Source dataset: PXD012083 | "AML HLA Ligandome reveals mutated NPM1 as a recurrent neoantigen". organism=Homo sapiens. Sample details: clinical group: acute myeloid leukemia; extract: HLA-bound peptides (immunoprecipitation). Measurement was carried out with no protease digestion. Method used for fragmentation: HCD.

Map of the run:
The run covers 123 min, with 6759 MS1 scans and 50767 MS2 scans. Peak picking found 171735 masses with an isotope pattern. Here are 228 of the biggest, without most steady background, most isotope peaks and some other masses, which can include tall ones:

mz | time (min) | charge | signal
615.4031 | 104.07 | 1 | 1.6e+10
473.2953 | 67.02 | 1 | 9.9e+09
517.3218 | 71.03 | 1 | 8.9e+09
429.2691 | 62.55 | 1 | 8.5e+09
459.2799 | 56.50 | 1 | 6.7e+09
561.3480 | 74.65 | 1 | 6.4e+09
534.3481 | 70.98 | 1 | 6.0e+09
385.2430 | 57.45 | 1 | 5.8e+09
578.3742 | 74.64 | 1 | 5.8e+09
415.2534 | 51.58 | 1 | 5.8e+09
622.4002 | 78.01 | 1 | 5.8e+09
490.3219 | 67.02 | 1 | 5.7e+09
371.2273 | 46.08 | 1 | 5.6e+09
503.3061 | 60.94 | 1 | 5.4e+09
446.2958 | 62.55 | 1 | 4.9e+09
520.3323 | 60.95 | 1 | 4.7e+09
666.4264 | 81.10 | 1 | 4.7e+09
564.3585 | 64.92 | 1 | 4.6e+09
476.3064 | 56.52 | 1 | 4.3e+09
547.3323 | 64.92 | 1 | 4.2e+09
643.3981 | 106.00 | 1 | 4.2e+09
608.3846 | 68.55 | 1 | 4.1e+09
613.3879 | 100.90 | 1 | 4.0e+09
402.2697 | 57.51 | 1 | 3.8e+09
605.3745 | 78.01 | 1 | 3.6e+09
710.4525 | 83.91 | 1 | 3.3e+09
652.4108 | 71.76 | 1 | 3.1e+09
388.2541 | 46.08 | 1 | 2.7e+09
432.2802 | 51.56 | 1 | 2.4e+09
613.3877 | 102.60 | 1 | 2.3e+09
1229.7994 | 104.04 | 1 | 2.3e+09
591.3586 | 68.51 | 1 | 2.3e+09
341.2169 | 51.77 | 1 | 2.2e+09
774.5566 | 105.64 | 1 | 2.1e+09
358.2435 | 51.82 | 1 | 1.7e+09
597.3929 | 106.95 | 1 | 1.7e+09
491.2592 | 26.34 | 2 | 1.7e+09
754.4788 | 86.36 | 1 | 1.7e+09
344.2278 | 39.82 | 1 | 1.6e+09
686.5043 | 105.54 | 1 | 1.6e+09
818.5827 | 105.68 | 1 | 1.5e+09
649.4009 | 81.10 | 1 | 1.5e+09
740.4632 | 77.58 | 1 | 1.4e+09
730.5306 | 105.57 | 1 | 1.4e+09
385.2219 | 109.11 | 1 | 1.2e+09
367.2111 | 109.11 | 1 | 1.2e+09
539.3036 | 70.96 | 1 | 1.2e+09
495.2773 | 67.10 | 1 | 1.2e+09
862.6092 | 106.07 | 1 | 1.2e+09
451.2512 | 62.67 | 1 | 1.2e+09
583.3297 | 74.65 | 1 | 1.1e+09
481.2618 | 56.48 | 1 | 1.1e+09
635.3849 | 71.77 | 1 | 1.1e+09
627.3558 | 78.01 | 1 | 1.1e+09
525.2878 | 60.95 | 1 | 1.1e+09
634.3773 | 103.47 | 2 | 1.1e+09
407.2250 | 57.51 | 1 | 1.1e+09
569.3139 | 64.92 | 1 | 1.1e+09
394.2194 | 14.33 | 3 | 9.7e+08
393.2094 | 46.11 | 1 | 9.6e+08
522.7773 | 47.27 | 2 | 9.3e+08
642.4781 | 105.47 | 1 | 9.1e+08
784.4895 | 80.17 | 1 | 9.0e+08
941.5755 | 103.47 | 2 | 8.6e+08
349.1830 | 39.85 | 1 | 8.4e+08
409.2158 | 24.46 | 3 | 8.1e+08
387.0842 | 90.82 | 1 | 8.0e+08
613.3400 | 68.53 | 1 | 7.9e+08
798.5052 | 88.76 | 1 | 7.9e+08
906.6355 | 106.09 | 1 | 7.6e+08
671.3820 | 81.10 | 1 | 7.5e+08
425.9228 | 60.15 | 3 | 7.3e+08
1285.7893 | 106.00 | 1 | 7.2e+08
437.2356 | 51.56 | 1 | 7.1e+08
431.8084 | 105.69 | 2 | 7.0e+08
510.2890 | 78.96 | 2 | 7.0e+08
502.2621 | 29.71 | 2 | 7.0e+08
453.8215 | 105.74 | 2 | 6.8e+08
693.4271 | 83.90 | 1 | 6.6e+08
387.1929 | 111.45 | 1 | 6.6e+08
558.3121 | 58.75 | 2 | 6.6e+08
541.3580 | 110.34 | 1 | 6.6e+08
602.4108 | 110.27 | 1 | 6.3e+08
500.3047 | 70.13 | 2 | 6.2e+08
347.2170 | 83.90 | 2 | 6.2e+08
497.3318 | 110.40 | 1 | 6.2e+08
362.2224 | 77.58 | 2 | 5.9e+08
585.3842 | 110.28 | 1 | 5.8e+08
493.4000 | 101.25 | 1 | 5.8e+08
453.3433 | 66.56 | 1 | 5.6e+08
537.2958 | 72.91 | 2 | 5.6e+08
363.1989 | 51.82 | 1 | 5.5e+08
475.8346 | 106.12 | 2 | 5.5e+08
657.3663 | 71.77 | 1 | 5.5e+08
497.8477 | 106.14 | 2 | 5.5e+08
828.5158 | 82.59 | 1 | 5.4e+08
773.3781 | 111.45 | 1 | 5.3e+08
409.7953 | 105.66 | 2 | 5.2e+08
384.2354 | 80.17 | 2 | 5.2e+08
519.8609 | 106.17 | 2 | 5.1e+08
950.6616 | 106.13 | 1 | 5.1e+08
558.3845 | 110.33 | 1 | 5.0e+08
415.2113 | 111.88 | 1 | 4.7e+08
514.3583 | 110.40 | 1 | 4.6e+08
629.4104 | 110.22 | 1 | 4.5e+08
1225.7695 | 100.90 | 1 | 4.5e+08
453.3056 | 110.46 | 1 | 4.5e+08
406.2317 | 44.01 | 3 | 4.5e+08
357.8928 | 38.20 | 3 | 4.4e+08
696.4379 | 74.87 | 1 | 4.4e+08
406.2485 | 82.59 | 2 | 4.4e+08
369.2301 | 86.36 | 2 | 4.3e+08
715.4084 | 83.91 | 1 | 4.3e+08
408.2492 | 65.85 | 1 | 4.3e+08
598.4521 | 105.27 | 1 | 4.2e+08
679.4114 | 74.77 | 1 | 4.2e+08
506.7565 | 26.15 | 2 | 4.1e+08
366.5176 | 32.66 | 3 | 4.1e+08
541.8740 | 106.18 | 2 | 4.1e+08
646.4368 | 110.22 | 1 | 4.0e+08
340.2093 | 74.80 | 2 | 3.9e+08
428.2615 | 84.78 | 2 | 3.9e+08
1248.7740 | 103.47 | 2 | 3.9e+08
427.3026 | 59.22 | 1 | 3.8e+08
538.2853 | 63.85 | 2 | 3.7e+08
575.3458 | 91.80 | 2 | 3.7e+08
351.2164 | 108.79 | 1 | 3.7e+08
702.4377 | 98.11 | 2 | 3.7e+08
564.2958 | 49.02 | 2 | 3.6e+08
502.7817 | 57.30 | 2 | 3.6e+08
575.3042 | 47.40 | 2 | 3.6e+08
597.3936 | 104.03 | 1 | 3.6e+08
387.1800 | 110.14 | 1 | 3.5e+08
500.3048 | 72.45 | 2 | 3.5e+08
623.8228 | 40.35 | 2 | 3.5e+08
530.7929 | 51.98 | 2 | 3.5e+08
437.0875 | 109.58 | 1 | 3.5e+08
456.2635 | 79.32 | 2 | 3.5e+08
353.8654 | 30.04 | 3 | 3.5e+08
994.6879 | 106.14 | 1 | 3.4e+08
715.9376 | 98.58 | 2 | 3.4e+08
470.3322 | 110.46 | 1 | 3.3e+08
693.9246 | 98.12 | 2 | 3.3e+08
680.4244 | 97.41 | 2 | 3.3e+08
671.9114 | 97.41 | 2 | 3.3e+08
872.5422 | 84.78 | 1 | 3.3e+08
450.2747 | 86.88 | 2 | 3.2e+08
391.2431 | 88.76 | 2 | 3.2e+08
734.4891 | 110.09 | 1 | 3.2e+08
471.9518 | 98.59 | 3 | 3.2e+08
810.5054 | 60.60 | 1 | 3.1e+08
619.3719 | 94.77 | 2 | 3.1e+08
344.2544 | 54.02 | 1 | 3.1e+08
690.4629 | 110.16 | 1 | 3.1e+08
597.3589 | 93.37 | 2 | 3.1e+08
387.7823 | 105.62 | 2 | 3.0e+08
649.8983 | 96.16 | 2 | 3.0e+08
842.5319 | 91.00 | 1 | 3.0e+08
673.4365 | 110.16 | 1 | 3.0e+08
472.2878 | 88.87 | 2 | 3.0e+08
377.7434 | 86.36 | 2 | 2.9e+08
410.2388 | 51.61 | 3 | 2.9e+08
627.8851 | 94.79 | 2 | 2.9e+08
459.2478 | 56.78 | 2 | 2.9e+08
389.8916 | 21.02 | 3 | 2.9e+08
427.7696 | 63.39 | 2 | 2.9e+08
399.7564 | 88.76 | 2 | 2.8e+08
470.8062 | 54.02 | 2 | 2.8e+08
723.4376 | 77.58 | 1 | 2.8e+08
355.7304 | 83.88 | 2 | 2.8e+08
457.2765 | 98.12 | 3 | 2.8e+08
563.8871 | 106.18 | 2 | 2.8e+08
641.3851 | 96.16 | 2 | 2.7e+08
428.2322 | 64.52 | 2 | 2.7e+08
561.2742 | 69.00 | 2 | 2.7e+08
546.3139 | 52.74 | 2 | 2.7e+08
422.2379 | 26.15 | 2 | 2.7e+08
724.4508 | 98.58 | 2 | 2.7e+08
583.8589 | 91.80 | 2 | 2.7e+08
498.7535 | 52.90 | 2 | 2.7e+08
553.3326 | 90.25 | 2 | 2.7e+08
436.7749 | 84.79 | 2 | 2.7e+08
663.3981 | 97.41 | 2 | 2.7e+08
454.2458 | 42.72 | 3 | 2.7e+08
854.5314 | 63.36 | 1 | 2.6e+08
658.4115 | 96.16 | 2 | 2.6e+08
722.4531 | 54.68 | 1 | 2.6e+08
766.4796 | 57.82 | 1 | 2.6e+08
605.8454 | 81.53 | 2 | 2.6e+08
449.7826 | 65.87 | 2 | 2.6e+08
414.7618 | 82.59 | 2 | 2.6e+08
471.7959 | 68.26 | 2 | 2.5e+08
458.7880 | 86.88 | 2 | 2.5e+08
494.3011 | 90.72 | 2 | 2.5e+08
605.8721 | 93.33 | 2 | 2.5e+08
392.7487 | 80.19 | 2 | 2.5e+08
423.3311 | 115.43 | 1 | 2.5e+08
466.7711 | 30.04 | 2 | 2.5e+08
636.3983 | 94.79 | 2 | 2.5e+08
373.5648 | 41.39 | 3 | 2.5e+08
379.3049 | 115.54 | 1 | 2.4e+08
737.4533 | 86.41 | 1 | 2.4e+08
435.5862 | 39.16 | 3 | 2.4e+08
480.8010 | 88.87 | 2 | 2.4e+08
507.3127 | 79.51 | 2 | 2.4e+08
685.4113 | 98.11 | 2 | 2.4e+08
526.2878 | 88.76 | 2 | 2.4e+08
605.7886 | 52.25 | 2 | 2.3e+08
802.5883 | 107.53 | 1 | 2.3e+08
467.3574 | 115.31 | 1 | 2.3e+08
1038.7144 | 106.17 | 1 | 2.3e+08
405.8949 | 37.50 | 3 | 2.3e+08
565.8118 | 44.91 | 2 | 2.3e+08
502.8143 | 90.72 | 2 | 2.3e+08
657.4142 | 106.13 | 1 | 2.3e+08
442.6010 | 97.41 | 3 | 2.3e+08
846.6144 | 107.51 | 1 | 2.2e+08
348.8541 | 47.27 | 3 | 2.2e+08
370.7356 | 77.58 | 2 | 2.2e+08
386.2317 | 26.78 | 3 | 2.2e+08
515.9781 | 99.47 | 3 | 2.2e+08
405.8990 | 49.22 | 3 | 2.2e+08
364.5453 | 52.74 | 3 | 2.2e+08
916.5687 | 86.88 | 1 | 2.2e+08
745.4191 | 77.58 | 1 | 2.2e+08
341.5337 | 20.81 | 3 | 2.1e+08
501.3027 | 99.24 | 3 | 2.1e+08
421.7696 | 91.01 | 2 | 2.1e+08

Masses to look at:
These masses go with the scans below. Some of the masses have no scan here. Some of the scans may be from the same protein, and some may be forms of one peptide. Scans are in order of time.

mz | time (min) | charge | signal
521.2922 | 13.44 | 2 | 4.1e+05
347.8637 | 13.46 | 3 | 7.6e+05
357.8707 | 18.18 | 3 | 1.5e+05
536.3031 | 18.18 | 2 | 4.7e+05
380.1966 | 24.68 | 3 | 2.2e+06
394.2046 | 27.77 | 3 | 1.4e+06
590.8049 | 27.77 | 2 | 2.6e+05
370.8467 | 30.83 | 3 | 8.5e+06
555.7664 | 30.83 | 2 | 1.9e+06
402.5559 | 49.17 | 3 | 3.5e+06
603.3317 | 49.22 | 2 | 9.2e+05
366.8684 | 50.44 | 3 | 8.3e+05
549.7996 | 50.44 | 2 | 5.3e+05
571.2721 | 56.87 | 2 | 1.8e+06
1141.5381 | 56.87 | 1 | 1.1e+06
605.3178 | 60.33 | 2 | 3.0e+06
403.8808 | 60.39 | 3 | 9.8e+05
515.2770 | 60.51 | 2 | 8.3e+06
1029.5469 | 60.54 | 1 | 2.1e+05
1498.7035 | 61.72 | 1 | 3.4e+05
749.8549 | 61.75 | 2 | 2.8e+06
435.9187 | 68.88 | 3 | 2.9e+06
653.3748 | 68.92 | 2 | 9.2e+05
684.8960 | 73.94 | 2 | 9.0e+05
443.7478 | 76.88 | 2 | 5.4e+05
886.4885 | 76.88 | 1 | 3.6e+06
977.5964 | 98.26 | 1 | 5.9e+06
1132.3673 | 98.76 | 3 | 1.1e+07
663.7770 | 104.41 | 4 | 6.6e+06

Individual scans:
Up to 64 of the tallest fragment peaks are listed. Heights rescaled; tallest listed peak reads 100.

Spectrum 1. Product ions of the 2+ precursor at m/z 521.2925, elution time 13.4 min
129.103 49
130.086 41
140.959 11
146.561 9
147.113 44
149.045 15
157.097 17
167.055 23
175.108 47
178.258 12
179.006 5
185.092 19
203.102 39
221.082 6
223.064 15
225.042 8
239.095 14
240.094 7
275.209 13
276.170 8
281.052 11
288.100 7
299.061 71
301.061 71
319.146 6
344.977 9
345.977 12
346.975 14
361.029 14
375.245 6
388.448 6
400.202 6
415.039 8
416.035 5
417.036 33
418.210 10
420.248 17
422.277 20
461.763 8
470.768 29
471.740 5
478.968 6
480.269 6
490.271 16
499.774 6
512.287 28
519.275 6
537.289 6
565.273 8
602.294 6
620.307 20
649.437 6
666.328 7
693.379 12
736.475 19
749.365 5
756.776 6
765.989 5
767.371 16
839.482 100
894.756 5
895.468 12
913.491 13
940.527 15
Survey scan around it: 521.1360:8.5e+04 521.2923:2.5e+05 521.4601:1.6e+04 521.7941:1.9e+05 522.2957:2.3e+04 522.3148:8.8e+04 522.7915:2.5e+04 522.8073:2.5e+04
Fragment assignments:
y1 +K: 147.113
y2 +K: 275.209
y3 +F: 422.277
y5 +KV: 649.437
y6 +S: 736.475
y7 +C: 839.482
y7++: 420.248
y8 +T: 940.527
y8++: 470.768
b2 +TT: 203.102
b6: 620.307
b7 +F: 767.371
b8 +K: 895.468
y1-H2O: 129.103
y1-NH3: 130.086
y8-H2O++: 461.763
b2-H2O: 185.092
b3-H2O: 288.100
b6-H2O: 602.294
b7-H2O: 749.365
a2: 175.108
parent-H2O++: 512.287
int. FK: 276.170
int. CSK: 319.146
int. CSKV: 418.210
Possible peptides:
1. TTCSKVFKK (prob. 99%)

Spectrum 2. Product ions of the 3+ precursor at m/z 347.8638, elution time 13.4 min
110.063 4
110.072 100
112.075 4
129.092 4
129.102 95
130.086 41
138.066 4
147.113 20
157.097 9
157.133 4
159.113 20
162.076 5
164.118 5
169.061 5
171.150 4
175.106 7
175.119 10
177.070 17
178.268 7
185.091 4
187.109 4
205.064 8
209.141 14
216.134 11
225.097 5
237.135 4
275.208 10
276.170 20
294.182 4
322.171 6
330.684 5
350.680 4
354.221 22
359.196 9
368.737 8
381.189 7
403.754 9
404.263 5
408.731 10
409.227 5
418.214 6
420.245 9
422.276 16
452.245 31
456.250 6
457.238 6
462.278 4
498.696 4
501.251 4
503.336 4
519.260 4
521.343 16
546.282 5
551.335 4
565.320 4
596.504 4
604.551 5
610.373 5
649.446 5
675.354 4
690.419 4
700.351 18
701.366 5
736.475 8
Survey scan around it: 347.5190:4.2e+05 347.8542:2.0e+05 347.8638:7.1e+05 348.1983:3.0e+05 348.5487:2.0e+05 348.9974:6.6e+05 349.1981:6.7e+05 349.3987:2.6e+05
The same neutral mass as scan 1, at another charge and at about the same time. Shared peaks include that scan's y1, y2, y3, y5, y6 and y7++.
Fragment assignments:
y1 +K: 147.113
y2 +K: 275.208
y3 +F: 422.276
y4 +V: 521.343
y5 +K: 649.446
y6 +S: 736.475
y6++: 368.737
y7++ +C: 420.245
y1-H2O: 129.102
y1-NH3: 130.086
y4-H2O: 503.336
b2-H2O: 185.091
a2: 175.106
Possible peptides:
1. TTCSKVFKK (prob. 99%)

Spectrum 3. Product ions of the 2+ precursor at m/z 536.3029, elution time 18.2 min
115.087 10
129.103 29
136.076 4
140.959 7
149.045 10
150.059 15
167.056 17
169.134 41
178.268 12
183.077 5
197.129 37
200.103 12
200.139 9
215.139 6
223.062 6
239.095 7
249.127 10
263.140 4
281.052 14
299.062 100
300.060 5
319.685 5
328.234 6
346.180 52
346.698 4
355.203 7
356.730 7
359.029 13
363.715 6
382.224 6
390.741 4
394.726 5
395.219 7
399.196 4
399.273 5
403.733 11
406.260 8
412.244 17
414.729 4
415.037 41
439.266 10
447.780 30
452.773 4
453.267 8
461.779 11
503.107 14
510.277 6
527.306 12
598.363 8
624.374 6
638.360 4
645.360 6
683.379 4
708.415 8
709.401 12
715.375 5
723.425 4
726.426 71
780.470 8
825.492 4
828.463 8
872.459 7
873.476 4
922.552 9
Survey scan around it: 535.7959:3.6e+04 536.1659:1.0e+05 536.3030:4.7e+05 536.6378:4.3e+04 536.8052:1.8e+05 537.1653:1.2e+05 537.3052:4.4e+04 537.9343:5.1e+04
Fragment assignments:
y1 +M: 150.059
y2 +V: 249.127
y3 +P: 346.180
y8: 872.459
b2 +AK: 200.139
b3 +K: 328.234
b4 +A: 399.273
b6 +QA: 598.363
b7 +Q: 726.426
b7++: 363.715
b8++ +P: 412.244
b9 +V: 922.552
b9++: 461.779
b7-H2O: 708.415
b7-NH3: 709.401
b7-NH3++: 355.203
b8-NH3++: 403.733
b9-H2O++: 452.773
b9-NH3++: 453.267
parent-H2O++: 527.306
int. AQAQ: 399.196
Possible peptides:
1. AKKAQAQPVM (prob. 99%)

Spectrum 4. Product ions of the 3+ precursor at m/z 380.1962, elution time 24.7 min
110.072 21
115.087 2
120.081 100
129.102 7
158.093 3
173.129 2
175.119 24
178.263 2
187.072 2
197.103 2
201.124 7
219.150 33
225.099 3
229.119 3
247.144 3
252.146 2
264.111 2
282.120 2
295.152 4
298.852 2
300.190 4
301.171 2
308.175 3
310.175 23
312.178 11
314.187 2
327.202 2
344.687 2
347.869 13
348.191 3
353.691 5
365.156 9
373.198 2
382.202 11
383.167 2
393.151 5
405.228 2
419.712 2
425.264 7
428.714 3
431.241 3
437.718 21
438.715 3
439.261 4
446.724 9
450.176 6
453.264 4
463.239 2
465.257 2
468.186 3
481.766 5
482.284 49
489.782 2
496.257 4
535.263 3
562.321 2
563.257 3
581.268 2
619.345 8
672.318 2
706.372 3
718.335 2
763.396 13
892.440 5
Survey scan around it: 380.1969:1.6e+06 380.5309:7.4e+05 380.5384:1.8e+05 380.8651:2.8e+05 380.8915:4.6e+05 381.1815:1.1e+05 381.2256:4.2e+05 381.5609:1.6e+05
Fragment assignments:
y1 +R: 175.119
y2 +H: 312.178
y3 +I: 425.264
y4 +G: 482.284
y5 +H: 619.345
y5++: 310.175
y6 +S: 706.372
y6++: 353.691
y7 +G: 763.396
y7++: 382.202
y8 +E: 892.440
y8++: 446.724
y9++ +V: 496.257
b2 +FV: 247.144
y1-NH3: 158.093
y2-NH3: 295.152
y4-NH3: 465.257
y6-H2O++: 344.687
y7-H2O++: 373.198
y8-H2O++: 437.718
a2: 219.150
a3: 348.191
int. EG: 187.072
int. SH-CO: 197.103
int. VE-CO: 201.124
int. SH: 225.099
int. VE: 229.119
int. GSH-H2O: 264.111
int. GSH: 282.120
int. HGI: 308.175
immonium H: 110.072
immonium F: 120.081
Possible peptides:
1. FVEGSHGIHR (prob. 99%)

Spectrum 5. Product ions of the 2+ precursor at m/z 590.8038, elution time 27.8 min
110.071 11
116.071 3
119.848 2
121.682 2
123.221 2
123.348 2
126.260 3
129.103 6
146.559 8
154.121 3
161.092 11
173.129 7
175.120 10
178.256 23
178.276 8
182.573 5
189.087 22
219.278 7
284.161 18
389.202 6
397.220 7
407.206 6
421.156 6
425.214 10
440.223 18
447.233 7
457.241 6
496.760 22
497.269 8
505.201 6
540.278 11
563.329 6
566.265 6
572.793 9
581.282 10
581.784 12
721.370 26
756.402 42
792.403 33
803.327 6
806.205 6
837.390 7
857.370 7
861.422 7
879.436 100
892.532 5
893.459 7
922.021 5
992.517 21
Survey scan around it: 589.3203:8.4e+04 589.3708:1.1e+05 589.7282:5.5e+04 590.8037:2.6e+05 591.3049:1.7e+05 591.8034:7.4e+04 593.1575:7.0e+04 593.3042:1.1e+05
Fragment assignments:
y1 +R: 175.120
y3 +TM: 407.206
y6 +EGK: 721.370
y7 +A: 792.403
y8 +S: 879.436
y8++: 440.223
y9 +I: 992.517
y9++: 496.760
y10++ +S: 540.278
b2 +TS: 189.087
b4 +IS: 389.202
y8-H2O: 861.422
b3-H2O: 284.161
a2: 161.092
Possible peptides:
1. TSISAEGKTMR (prob. 99%)

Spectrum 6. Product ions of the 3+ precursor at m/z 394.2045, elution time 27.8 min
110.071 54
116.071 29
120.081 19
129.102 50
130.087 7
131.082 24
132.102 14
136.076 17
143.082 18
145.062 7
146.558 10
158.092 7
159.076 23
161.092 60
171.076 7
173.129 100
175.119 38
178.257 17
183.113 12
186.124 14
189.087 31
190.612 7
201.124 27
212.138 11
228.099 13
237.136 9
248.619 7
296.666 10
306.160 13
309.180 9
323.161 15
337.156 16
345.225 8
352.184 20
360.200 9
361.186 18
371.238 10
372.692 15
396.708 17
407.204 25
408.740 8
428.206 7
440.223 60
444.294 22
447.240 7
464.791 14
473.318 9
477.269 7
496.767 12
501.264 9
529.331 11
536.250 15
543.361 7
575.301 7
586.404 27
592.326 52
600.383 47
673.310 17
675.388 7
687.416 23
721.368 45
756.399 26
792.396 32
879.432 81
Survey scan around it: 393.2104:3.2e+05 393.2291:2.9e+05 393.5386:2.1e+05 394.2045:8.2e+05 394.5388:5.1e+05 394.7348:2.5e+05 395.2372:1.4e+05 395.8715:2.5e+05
Same neutral mass as scan 5, in a different charge state and at about the same time. Shared peaks include scan 5's b2, y1, y3, y6, y7, y8, y8++ and y9++.
Fragment assignments:
y1 +R: 175.119
y2 +M: 306.160
y3 +T: 407.204
y5 +GK: 592.326
y5++: 296.666
y6 +E: 721.368
y6++: 361.186
y7 +A: 792.396
y7++: 396.708
y8 +S: 879.432
y8++: 440.223
y9++ +I: 496.767
b2 +TS: 189.087
y1-NH3: 158.092
y5-NH3: 575.301
y6-H2O++: 352.184
b2-H2O: 171.076
b8-H2O: 756.399
a2: 161.092
int. SA-CO: 131.082
int. SA: 159.076
int. SI-CO: 173.129
int. SI-H2O: 183.113
int. GK: 186.124
int. SI: 201.124
Possible peptides:
1. TSISAEGKTMR (prob. 99%)

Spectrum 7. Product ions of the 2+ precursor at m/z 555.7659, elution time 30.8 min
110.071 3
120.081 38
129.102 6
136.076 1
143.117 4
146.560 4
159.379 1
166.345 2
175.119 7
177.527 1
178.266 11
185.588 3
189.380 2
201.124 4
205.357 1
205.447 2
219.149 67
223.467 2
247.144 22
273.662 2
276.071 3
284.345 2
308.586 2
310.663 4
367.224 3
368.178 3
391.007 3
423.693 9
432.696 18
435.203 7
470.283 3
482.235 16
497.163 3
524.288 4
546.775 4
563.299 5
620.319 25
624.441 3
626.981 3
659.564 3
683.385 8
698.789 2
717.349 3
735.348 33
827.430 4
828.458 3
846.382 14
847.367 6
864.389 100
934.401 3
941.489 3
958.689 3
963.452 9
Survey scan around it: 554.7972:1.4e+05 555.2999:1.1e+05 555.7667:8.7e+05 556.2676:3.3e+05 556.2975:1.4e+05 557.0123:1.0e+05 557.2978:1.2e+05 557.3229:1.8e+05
Fragment assignments:
y1 +R: 175.119
y3 +ME: 435.203
y4 +K: 563.299
y5 +G: 620.319
y5++: 310.663
y6 +D: 735.348
y6++: 368.178
y7 +E: 864.389
y7++: 432.696
y8 +V: 963.452
y8++: 482.235
b2 +FV: 247.144
y7-H2O: 846.382
y7-NH3: 847.367
y7-H2O++: 423.693
a2: 219.149
immonium F: 120.081
Possible peptides:
1. FVEDGKMER (prob. 99%)

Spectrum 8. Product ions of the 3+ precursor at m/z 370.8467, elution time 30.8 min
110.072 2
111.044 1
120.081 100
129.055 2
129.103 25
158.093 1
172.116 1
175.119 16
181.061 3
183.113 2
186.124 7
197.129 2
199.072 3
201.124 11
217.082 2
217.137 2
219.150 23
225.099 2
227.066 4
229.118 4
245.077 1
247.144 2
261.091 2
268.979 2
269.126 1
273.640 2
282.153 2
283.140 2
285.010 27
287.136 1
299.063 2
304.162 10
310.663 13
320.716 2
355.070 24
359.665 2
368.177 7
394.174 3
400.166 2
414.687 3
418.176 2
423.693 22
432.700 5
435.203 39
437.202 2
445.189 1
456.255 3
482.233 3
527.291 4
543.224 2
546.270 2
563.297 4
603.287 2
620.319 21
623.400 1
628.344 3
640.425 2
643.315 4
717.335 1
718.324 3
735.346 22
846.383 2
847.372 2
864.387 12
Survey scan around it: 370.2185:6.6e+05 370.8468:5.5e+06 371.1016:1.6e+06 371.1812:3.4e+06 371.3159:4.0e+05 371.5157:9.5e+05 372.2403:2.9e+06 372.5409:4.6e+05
Same neutral mass as scan 7, in a different charge state and at about the same time. Shared peaks include that scan's y4, y5, y5++, y6, y6++, y7, y7++ and y8++.
Fragment assignments:
y1 +R: 175.119
y2 +E: 304.162
y3 +M: 435.203
y4 +K: 563.297
y4++: 282.153
y5 +G: 620.319
y5++: 310.663
y6 +D: 735.346
y6++: 368.177
y7 +E: 864.387
y7++: 432.700
y8++ +V: 482.233
b2 +FV: 247.144
y1-NH3: 158.093
y2-NH3: 287.136
y3-NH3: 418.176
y4-NH3: 546.270
y4-NH3++: 273.640
y5-NH3: 603.287
y6-H2O: 717.335
y6-NH3: 718.324
y6-NH3++: 359.665
y7-H2O: 846.383
y7-H2O++: 423.693
a2: 219.150
int. GK: 186.124
int. VE-CO: 201.124
int. ED-CO: 217.082
int. ED-H2O: 227.066
int. VE: 229.118
int. ED: 245.077
int. ME: 261.091
immonium F: 120.081
Possible peptides:
1. FVEDGKMER (prob. 99%)

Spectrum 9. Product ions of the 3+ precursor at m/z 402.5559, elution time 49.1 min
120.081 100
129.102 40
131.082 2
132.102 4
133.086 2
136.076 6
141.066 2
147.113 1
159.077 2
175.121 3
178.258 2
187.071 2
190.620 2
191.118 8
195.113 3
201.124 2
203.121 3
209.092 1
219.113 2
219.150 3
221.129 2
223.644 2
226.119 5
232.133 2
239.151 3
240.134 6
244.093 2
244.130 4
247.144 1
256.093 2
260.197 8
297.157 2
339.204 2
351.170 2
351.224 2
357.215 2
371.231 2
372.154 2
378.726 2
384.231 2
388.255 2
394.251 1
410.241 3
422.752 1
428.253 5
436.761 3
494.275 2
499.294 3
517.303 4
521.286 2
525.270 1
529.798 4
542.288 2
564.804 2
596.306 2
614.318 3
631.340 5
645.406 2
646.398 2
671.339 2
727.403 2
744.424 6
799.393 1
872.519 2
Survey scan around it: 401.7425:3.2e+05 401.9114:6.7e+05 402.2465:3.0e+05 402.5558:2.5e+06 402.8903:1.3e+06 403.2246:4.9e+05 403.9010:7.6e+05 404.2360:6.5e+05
Fragment assignments:
y1 +L: 132.102
y2 +K: 260.197
y3 +Q: 388.255
y4 +E: 517.303
y5 +N: 631.340
y6 +L: 744.424
y7 +K: 872.519
y7++: 436.761
y8++ +D: 494.275
y9++ +A: 529.798
b2 +FA: 219.113
y3-NH3: 371.231
y4-H2O: 499.294
y5-NH3: 614.318
y6-NH3: 727.403
y7-NH3++: 428.253
y9-NH3++: 521.286
a2: 191.118
int. AD-CO: 159.077
int. AD: 187.071
int. NE: 244.093
int. DK: 244.130
int. DKL: 357.215
immonium F: 120.081
Possible peptides:
1. FADKLNEQKL (prob. 99%)

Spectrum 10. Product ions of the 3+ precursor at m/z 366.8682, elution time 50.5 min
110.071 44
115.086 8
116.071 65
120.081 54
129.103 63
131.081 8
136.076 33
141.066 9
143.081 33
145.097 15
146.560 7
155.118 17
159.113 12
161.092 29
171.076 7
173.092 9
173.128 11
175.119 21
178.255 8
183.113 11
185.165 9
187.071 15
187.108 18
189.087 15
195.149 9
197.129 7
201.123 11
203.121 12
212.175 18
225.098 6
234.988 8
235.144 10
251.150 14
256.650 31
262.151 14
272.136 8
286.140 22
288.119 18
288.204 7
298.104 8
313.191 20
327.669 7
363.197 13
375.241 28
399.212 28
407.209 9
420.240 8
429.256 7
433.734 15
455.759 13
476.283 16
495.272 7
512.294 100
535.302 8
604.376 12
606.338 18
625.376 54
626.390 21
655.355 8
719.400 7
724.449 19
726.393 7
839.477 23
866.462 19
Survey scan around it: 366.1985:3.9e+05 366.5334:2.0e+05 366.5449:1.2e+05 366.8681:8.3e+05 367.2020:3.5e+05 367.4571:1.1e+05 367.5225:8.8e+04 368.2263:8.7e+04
Fragment assignments:
y2 +RI: 288.204
y3 +S: 375.241
y4 +H: 512.294
y4++: 256.650
y5 +L: 625.376
y5++: 313.191
y6 +V: 724.449
y7 +D: 839.477
y7++: 420.240
y8++ +A: 455.759
b2 +ST: 189.087
y4-NH3: 495.272
b2-H2O: 171.076
a2: 161.092
int. ADV: 286.140
int. TAD: 288.119
immonium H: 110.071
Possible peptides:
1. STADVLHSRI (prob. 99%)

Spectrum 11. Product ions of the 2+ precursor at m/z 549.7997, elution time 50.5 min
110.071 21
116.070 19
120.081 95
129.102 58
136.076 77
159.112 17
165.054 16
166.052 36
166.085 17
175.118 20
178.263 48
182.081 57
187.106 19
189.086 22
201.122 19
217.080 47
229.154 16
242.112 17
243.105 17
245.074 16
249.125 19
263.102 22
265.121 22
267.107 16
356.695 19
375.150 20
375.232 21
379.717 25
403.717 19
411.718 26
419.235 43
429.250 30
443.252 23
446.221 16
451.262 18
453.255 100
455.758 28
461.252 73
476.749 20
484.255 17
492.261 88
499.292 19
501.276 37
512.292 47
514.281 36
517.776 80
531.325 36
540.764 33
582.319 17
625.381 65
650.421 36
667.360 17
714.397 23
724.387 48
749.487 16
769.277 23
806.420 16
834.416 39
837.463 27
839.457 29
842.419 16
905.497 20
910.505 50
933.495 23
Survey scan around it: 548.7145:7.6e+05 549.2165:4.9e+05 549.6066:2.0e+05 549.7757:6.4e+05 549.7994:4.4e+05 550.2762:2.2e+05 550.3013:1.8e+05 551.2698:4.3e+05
The same neutral mass as scan 10, in a different charge state and at about the same time. The peaks in common include that scan's b2, y3, y4, y5 and y8++.
Fragment assignments:
y3 +SRI: 375.232
y4 +H: 512.292
y5 +L: 625.381
y7 +DV: 839.457
y8 +A: 910.505
y8++: 455.758
b2 +ST: 189.086
b4 +AD: 375.150
b9++: 484.255
b3-H2O: 242.112
immonium H: 110.071
Possible peptides:
1. STADVLHSRI (prob. 99%)

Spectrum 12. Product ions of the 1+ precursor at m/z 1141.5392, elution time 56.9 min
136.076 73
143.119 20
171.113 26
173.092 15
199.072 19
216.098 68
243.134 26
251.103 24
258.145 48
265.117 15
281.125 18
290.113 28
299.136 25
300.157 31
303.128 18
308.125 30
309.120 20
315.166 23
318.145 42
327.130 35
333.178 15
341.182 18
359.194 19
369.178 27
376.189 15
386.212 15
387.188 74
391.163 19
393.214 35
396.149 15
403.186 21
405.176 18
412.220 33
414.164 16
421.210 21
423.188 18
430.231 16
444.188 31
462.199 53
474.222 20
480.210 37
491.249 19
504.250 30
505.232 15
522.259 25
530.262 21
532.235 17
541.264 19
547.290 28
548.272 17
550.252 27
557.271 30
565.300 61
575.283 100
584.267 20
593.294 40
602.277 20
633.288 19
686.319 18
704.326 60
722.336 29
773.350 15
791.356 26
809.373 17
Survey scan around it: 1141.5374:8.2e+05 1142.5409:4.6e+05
Fragment assignments:
y3 +QSV: 333.178
b2 +AT: 173.092
b4 +YS: 423.188
b5 +G: 480.210
b6 +L: 593.294
b7 +E: 722.336
b8 +S: 809.373
y3-H2O: 315.166
b5-H2O: 462.199
b6-H2O: 575.283
b7-H2O: 704.326
b8-H2O: 791.356
a6: 565.300
int. SGL: 258.145
int. YSG-H2O: 290.113
int. GLE: 300.157
int. SQS: 303.128
int. YSG: 308.125
int. SGLE: 387.188
int. YSGL: 421.210
immonium Y: 136.076
Possible peptides:
1. ATYSGLESQSV (prob. 99%)

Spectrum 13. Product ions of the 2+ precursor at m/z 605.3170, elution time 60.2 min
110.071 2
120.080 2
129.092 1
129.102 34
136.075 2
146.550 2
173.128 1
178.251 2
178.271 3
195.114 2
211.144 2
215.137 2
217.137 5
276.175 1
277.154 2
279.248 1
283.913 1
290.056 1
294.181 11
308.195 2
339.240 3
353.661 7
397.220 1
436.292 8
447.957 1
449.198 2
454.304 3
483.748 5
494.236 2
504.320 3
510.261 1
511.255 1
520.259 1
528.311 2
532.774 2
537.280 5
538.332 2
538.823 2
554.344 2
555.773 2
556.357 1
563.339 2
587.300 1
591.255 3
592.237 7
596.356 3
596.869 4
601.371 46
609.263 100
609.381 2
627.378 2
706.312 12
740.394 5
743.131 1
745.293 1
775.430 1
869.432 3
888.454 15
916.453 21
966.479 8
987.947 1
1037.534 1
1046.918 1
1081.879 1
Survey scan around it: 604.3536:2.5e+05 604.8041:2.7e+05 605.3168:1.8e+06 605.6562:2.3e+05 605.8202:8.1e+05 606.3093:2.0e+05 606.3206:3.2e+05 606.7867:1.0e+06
Fragment assignments:
y2 +KF: 294.181
y4 +PL: 504.320
y5 +P: 601.371
y8++ +YSD: 483.748
b4: 494.236
b5 +D: 609.263
b6 +P: 706.312
b6++: 353.661
b8 +PL: 916.453
y2-NH3: 277.154
b5-H2O: 591.255
b5-NH3: 592.237
a8: 888.454
int. PP: 195.114
int. PL: 211.144
int. PPL: 308.195
int. PLK: 339.240
int. PPLK: 436.292
immonium F: 120.080
immonium Y: 136.075
Possible peptides:
1. RSYSDPPLKF (prob. 99%)

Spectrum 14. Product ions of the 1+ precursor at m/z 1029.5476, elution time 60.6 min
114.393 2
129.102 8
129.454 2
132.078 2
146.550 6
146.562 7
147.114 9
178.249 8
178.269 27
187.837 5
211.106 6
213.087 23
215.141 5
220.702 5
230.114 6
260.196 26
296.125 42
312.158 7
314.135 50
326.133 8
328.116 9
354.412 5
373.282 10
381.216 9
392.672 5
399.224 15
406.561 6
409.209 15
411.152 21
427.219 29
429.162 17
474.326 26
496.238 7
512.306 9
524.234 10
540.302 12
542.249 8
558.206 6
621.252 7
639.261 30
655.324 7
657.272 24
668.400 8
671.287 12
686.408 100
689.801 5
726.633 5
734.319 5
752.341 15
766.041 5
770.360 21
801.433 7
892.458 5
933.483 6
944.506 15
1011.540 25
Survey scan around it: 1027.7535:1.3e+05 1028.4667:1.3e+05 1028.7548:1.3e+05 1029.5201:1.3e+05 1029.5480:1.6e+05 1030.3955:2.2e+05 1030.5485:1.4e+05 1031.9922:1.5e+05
Fragment assignments:
y1 +K: 147.114
y2 +L: 260.196
y3 +I: 373.282
y4 +T: 474.326
y6 +PD: 686.408
y7 +D: 801.433
b6: 657.272
b7 +I: 770.360
y1-H2O: 129.102
y6-H2O: 668.400
b6-H2O: 639.261
b7-H2O: 752.341
parent-H2O: 1011.540
int. PDT-H2O: 296.125
int. VDP: 312.158
int. PDT: 314.135
int. DPD: 328.116
int. PDTI: 427.219
int. DPDT: 429.162
int. PDTIL: 540.302
Possible peptides:
1. EVDPDTILK (prob. 99%)

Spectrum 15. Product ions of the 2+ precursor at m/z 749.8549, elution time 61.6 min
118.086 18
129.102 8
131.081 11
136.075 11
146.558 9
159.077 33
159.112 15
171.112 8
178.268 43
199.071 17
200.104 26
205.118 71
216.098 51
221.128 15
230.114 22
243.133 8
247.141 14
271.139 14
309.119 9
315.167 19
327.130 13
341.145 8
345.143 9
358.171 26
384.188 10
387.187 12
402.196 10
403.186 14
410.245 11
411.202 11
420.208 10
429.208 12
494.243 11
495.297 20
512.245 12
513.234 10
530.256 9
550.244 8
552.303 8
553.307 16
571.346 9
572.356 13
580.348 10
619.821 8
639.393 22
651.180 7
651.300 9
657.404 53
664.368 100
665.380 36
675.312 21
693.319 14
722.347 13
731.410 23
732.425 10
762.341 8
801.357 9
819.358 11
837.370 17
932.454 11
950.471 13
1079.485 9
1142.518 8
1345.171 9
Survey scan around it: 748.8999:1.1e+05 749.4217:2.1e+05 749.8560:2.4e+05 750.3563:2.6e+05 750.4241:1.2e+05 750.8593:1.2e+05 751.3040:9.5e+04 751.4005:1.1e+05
Relative to scan 12, the neutral mass is about 357.16 Da heavier. Moved by the same mass: that scan's b2 to 530.256 (b6 here), b5 to 837.370 (b9 here), b7 to 1079.485 (b11 here).
Fragment assignments:
y1 +V: 118.086
y2 +S: 205.118
y4 +SQ: 420.208
b2 +SA: 159.077
b3 +A: 230.114
b4 +Q: 358.171
b5 +A: 429.208
b6 +T: 530.256
b7 +Y: 693.319
b9 +SG: 837.370
b11 +LE: 1079.485
y3-H2O: 315.167
y4-H2O: 402.196
y4-NH3: 403.186
b4-NH3: 341.145
b5-H2O: 411.202
b6-H2O: 512.245
b6-NH3: 513.234
b7-H2O: 675.312
b8-H2O: 762.341
b9-H2O: 819.358
b10-H2O: 932.454
a2: 131.081
int. AAQ: 271.139
int. ESQ-H2O: 327.130
int. ESQ: 345.143
int. SGLE: 387.187
immonium Y: 136.075
Possible peptides:
1. SAAQATYSGLESQSV (prob. 99%)

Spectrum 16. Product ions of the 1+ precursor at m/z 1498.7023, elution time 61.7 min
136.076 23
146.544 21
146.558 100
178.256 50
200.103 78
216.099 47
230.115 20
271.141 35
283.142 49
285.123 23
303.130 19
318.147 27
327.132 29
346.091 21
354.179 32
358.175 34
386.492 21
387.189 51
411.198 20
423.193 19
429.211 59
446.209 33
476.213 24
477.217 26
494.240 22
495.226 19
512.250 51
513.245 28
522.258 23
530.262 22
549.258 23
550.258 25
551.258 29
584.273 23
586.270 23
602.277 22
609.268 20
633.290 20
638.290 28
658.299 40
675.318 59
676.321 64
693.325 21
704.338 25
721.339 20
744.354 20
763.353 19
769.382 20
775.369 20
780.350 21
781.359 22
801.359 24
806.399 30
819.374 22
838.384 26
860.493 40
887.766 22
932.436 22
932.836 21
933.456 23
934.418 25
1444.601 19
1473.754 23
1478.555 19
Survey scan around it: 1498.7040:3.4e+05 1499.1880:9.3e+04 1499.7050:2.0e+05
Same neutral mass as scan 15, at another charge and at about the same time. Recurring here: scan 15's b3, b4, b5, b6 and b7.
Fragment assignments:
y5: 549.258
y8 +SGL: 806.399
b3 +SAA: 230.115
b4 +Q: 358.175
b5 +A: 429.211
b6 +T: 530.262
b7 +Y: 693.325
b8 +S: 780.350
b7-H2O: 675.318
b9-H2O: 819.374
immonium Y: 136.076
Possible peptides:
1. SAAQATYSGLESQSV (prob. 99%)

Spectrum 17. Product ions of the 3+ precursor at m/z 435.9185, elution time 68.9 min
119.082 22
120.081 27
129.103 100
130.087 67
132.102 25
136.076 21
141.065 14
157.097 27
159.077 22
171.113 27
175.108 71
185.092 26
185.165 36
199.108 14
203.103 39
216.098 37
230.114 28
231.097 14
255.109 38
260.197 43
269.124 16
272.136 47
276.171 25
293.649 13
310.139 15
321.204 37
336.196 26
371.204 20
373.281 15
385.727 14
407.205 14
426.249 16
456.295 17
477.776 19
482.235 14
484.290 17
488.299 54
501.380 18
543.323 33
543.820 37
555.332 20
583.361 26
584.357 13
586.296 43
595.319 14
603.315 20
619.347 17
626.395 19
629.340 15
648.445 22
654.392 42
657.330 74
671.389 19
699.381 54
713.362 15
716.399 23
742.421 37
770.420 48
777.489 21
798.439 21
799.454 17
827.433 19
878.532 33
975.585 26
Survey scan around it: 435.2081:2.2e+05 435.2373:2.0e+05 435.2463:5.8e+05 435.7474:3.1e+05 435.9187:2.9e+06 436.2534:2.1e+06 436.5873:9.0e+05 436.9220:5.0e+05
Fragment assignments:
y1 +L: 132.102
y2 +K: 260.197
y3 +I: 373.281
y4 +K: 501.380
y5 +F: 648.445
y6 +E: 777.489
y7 +T: 878.532
y8 +P: 975.585
y8++: 488.299
b2 +TT: 203.103
y9-H2O++: 543.323
b2-H2O: 185.092
a2: 175.108
int. PTEFK: 603.315
int. PTEFKI: 716.399
immonium F: 120.081
y9-H2O++ isotope: 543.820
Possible peptides:
1. TTQPTEFKIKL (prob. 99%)

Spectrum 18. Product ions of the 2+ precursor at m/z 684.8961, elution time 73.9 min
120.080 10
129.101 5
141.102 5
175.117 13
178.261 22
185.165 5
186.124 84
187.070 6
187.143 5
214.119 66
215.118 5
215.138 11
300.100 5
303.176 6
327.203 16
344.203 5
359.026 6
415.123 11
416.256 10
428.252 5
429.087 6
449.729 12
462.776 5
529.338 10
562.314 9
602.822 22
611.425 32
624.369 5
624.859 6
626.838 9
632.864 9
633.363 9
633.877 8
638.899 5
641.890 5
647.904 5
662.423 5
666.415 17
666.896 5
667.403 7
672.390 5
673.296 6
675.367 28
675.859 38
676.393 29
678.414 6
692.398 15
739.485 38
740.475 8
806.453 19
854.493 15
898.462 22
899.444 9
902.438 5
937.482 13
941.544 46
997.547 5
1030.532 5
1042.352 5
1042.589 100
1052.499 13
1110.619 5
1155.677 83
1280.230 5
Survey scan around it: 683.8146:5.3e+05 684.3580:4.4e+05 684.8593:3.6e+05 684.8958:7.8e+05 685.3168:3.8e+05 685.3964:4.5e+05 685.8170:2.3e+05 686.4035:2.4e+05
Fragment assignments:
y1 +R: 175.117
y5: 611.425
y6 +Q: 739.485
y8 +SD: 941.544
y9 +T: 1042.589
y10 +I: 1155.677
b2 +NV: 214.119
b3 +I: 327.203
b4 +T: 428.252
a2: 186.124
int. IT-CO: 187.143
int. IT: 215.138
Possible peptides:
1. NVITSDQPILLR (prob. 99%)

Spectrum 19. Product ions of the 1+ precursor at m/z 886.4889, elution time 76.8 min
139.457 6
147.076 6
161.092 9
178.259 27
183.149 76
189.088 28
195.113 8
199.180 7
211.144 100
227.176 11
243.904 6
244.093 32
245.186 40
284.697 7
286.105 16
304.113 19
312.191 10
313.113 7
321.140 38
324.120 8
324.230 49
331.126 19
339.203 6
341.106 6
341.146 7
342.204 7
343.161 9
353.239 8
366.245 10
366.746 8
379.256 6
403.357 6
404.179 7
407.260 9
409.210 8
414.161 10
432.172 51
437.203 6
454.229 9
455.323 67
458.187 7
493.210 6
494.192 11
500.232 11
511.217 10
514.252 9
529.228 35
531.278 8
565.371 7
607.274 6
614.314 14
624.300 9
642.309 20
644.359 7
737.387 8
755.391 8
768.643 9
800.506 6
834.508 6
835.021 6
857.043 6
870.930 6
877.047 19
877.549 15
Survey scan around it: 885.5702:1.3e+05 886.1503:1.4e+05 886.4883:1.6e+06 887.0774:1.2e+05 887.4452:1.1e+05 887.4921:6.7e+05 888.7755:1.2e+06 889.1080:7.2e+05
Fragment assignments:
y2 +LL: 245.186
y4 +PI: 455.323
b2 +TS: 189.088
b3 +D: 304.113
b4 +Q: 432.172
b5 +P: 529.228
b6 +I: 642.309
b7 +L: 755.391
y2-H2O: 227.176
b4-H2O: 414.161
b5-H2O: 511.217
b6-H2O: 624.300
b7-H2O: 737.387
a2: 161.092
a4: 404.179
a6: 614.314
int. SDQ-H2O: 313.113
int. PIL: 324.230
int. SDQ: 331.126
int. QPI: 339.203
int. DQP: 341.146
int. DQPI: 454.229
Possible peptides:
1. TSDQPILL (prob. 98%)

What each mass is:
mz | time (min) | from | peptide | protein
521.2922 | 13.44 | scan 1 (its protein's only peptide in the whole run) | TTCSKVFKK | ZNF526 (rests on one peptide)
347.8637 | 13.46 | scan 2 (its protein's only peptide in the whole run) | TTCSKVFKK | ZNF526 (rests on one peptide)
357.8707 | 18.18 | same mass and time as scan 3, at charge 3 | AKKAQAQPVM | ATP5PB
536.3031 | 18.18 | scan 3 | AKKAQAQPVM | ATP5PB
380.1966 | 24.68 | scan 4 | FVEGSHGIHR | AP2B1
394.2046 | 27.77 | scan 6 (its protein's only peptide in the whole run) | TSISAEGKTMR | NDC1 (rests on one peptide)
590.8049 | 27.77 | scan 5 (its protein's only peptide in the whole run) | TSISAEGKTMR | NDC1 (rests on one peptide)
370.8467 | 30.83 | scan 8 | FVEDGKMER | AP2B1
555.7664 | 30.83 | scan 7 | FVEDGKMER | AP2B1
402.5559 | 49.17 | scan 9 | FADKLNEQKL | ATP5PB
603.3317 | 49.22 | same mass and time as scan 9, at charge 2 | FADKLNEQKL | ATP5PB
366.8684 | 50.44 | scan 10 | STADVLHSRI | VPS13C
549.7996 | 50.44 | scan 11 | STADVLHSRI | VPS13C
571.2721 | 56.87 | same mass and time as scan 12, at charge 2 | ATYSGLESQSV | HNRNPF
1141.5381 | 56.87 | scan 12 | ATYSGLESQSV | HNRNPF
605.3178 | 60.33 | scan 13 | RSYSDPPLKF | HNRNPF
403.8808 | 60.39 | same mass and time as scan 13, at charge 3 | RSYSDPPLKF | HNRNPF
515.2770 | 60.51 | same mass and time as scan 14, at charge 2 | EVDPDTILK | POLDIP3
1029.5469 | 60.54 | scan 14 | EVDPDTILK | POLDIP3
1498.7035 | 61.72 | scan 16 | SAAQATYSGLESQSV | HNRNPF
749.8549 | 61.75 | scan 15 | SAAQATYSGLESQSV | HNRNPF
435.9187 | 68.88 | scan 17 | TTQPTEFKIKL | POLDIP3
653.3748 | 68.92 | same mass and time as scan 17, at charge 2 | TTQPTEFKIKL | POLDIP3
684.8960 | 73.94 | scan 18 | NVITSDQPILLR | POLDIP3
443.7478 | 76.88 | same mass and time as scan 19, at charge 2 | TSDQPILL | POLDIP3
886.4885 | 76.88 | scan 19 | TSDQPILL | POLDIP3
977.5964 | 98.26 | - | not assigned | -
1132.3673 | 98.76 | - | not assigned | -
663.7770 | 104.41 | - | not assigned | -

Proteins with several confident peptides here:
- Scans 3 and 9: 2 peptides of ATP synthase peripheral stalk subunit b, mitochondrial (ATP5PB, P24539). These scans cover residues 123-132 and 247-256 of its 256 residues.
- Scans 4, 7 and 8: 2 peptides of AP-2 complex subunit beta (AP2B1, P63010). These scans cover residues 581-590 and 826-834 of its 937 residues.
- Scans 12, 13, 15 and 16: 3 peptides of Heterogeneous nuclear ribonucleoprotein F (HNRNPF, P52597). These scans cover residues 192-201 and 383-397 of its 415 residues.
- Scans 14, 17, 18 and 19: 4 peptides of Polymerase delta-interacting protein 3 (POLDIP3, Q9BY77). These scans cover residues 353-364, 392-400 and 411-421 of its 421 residues.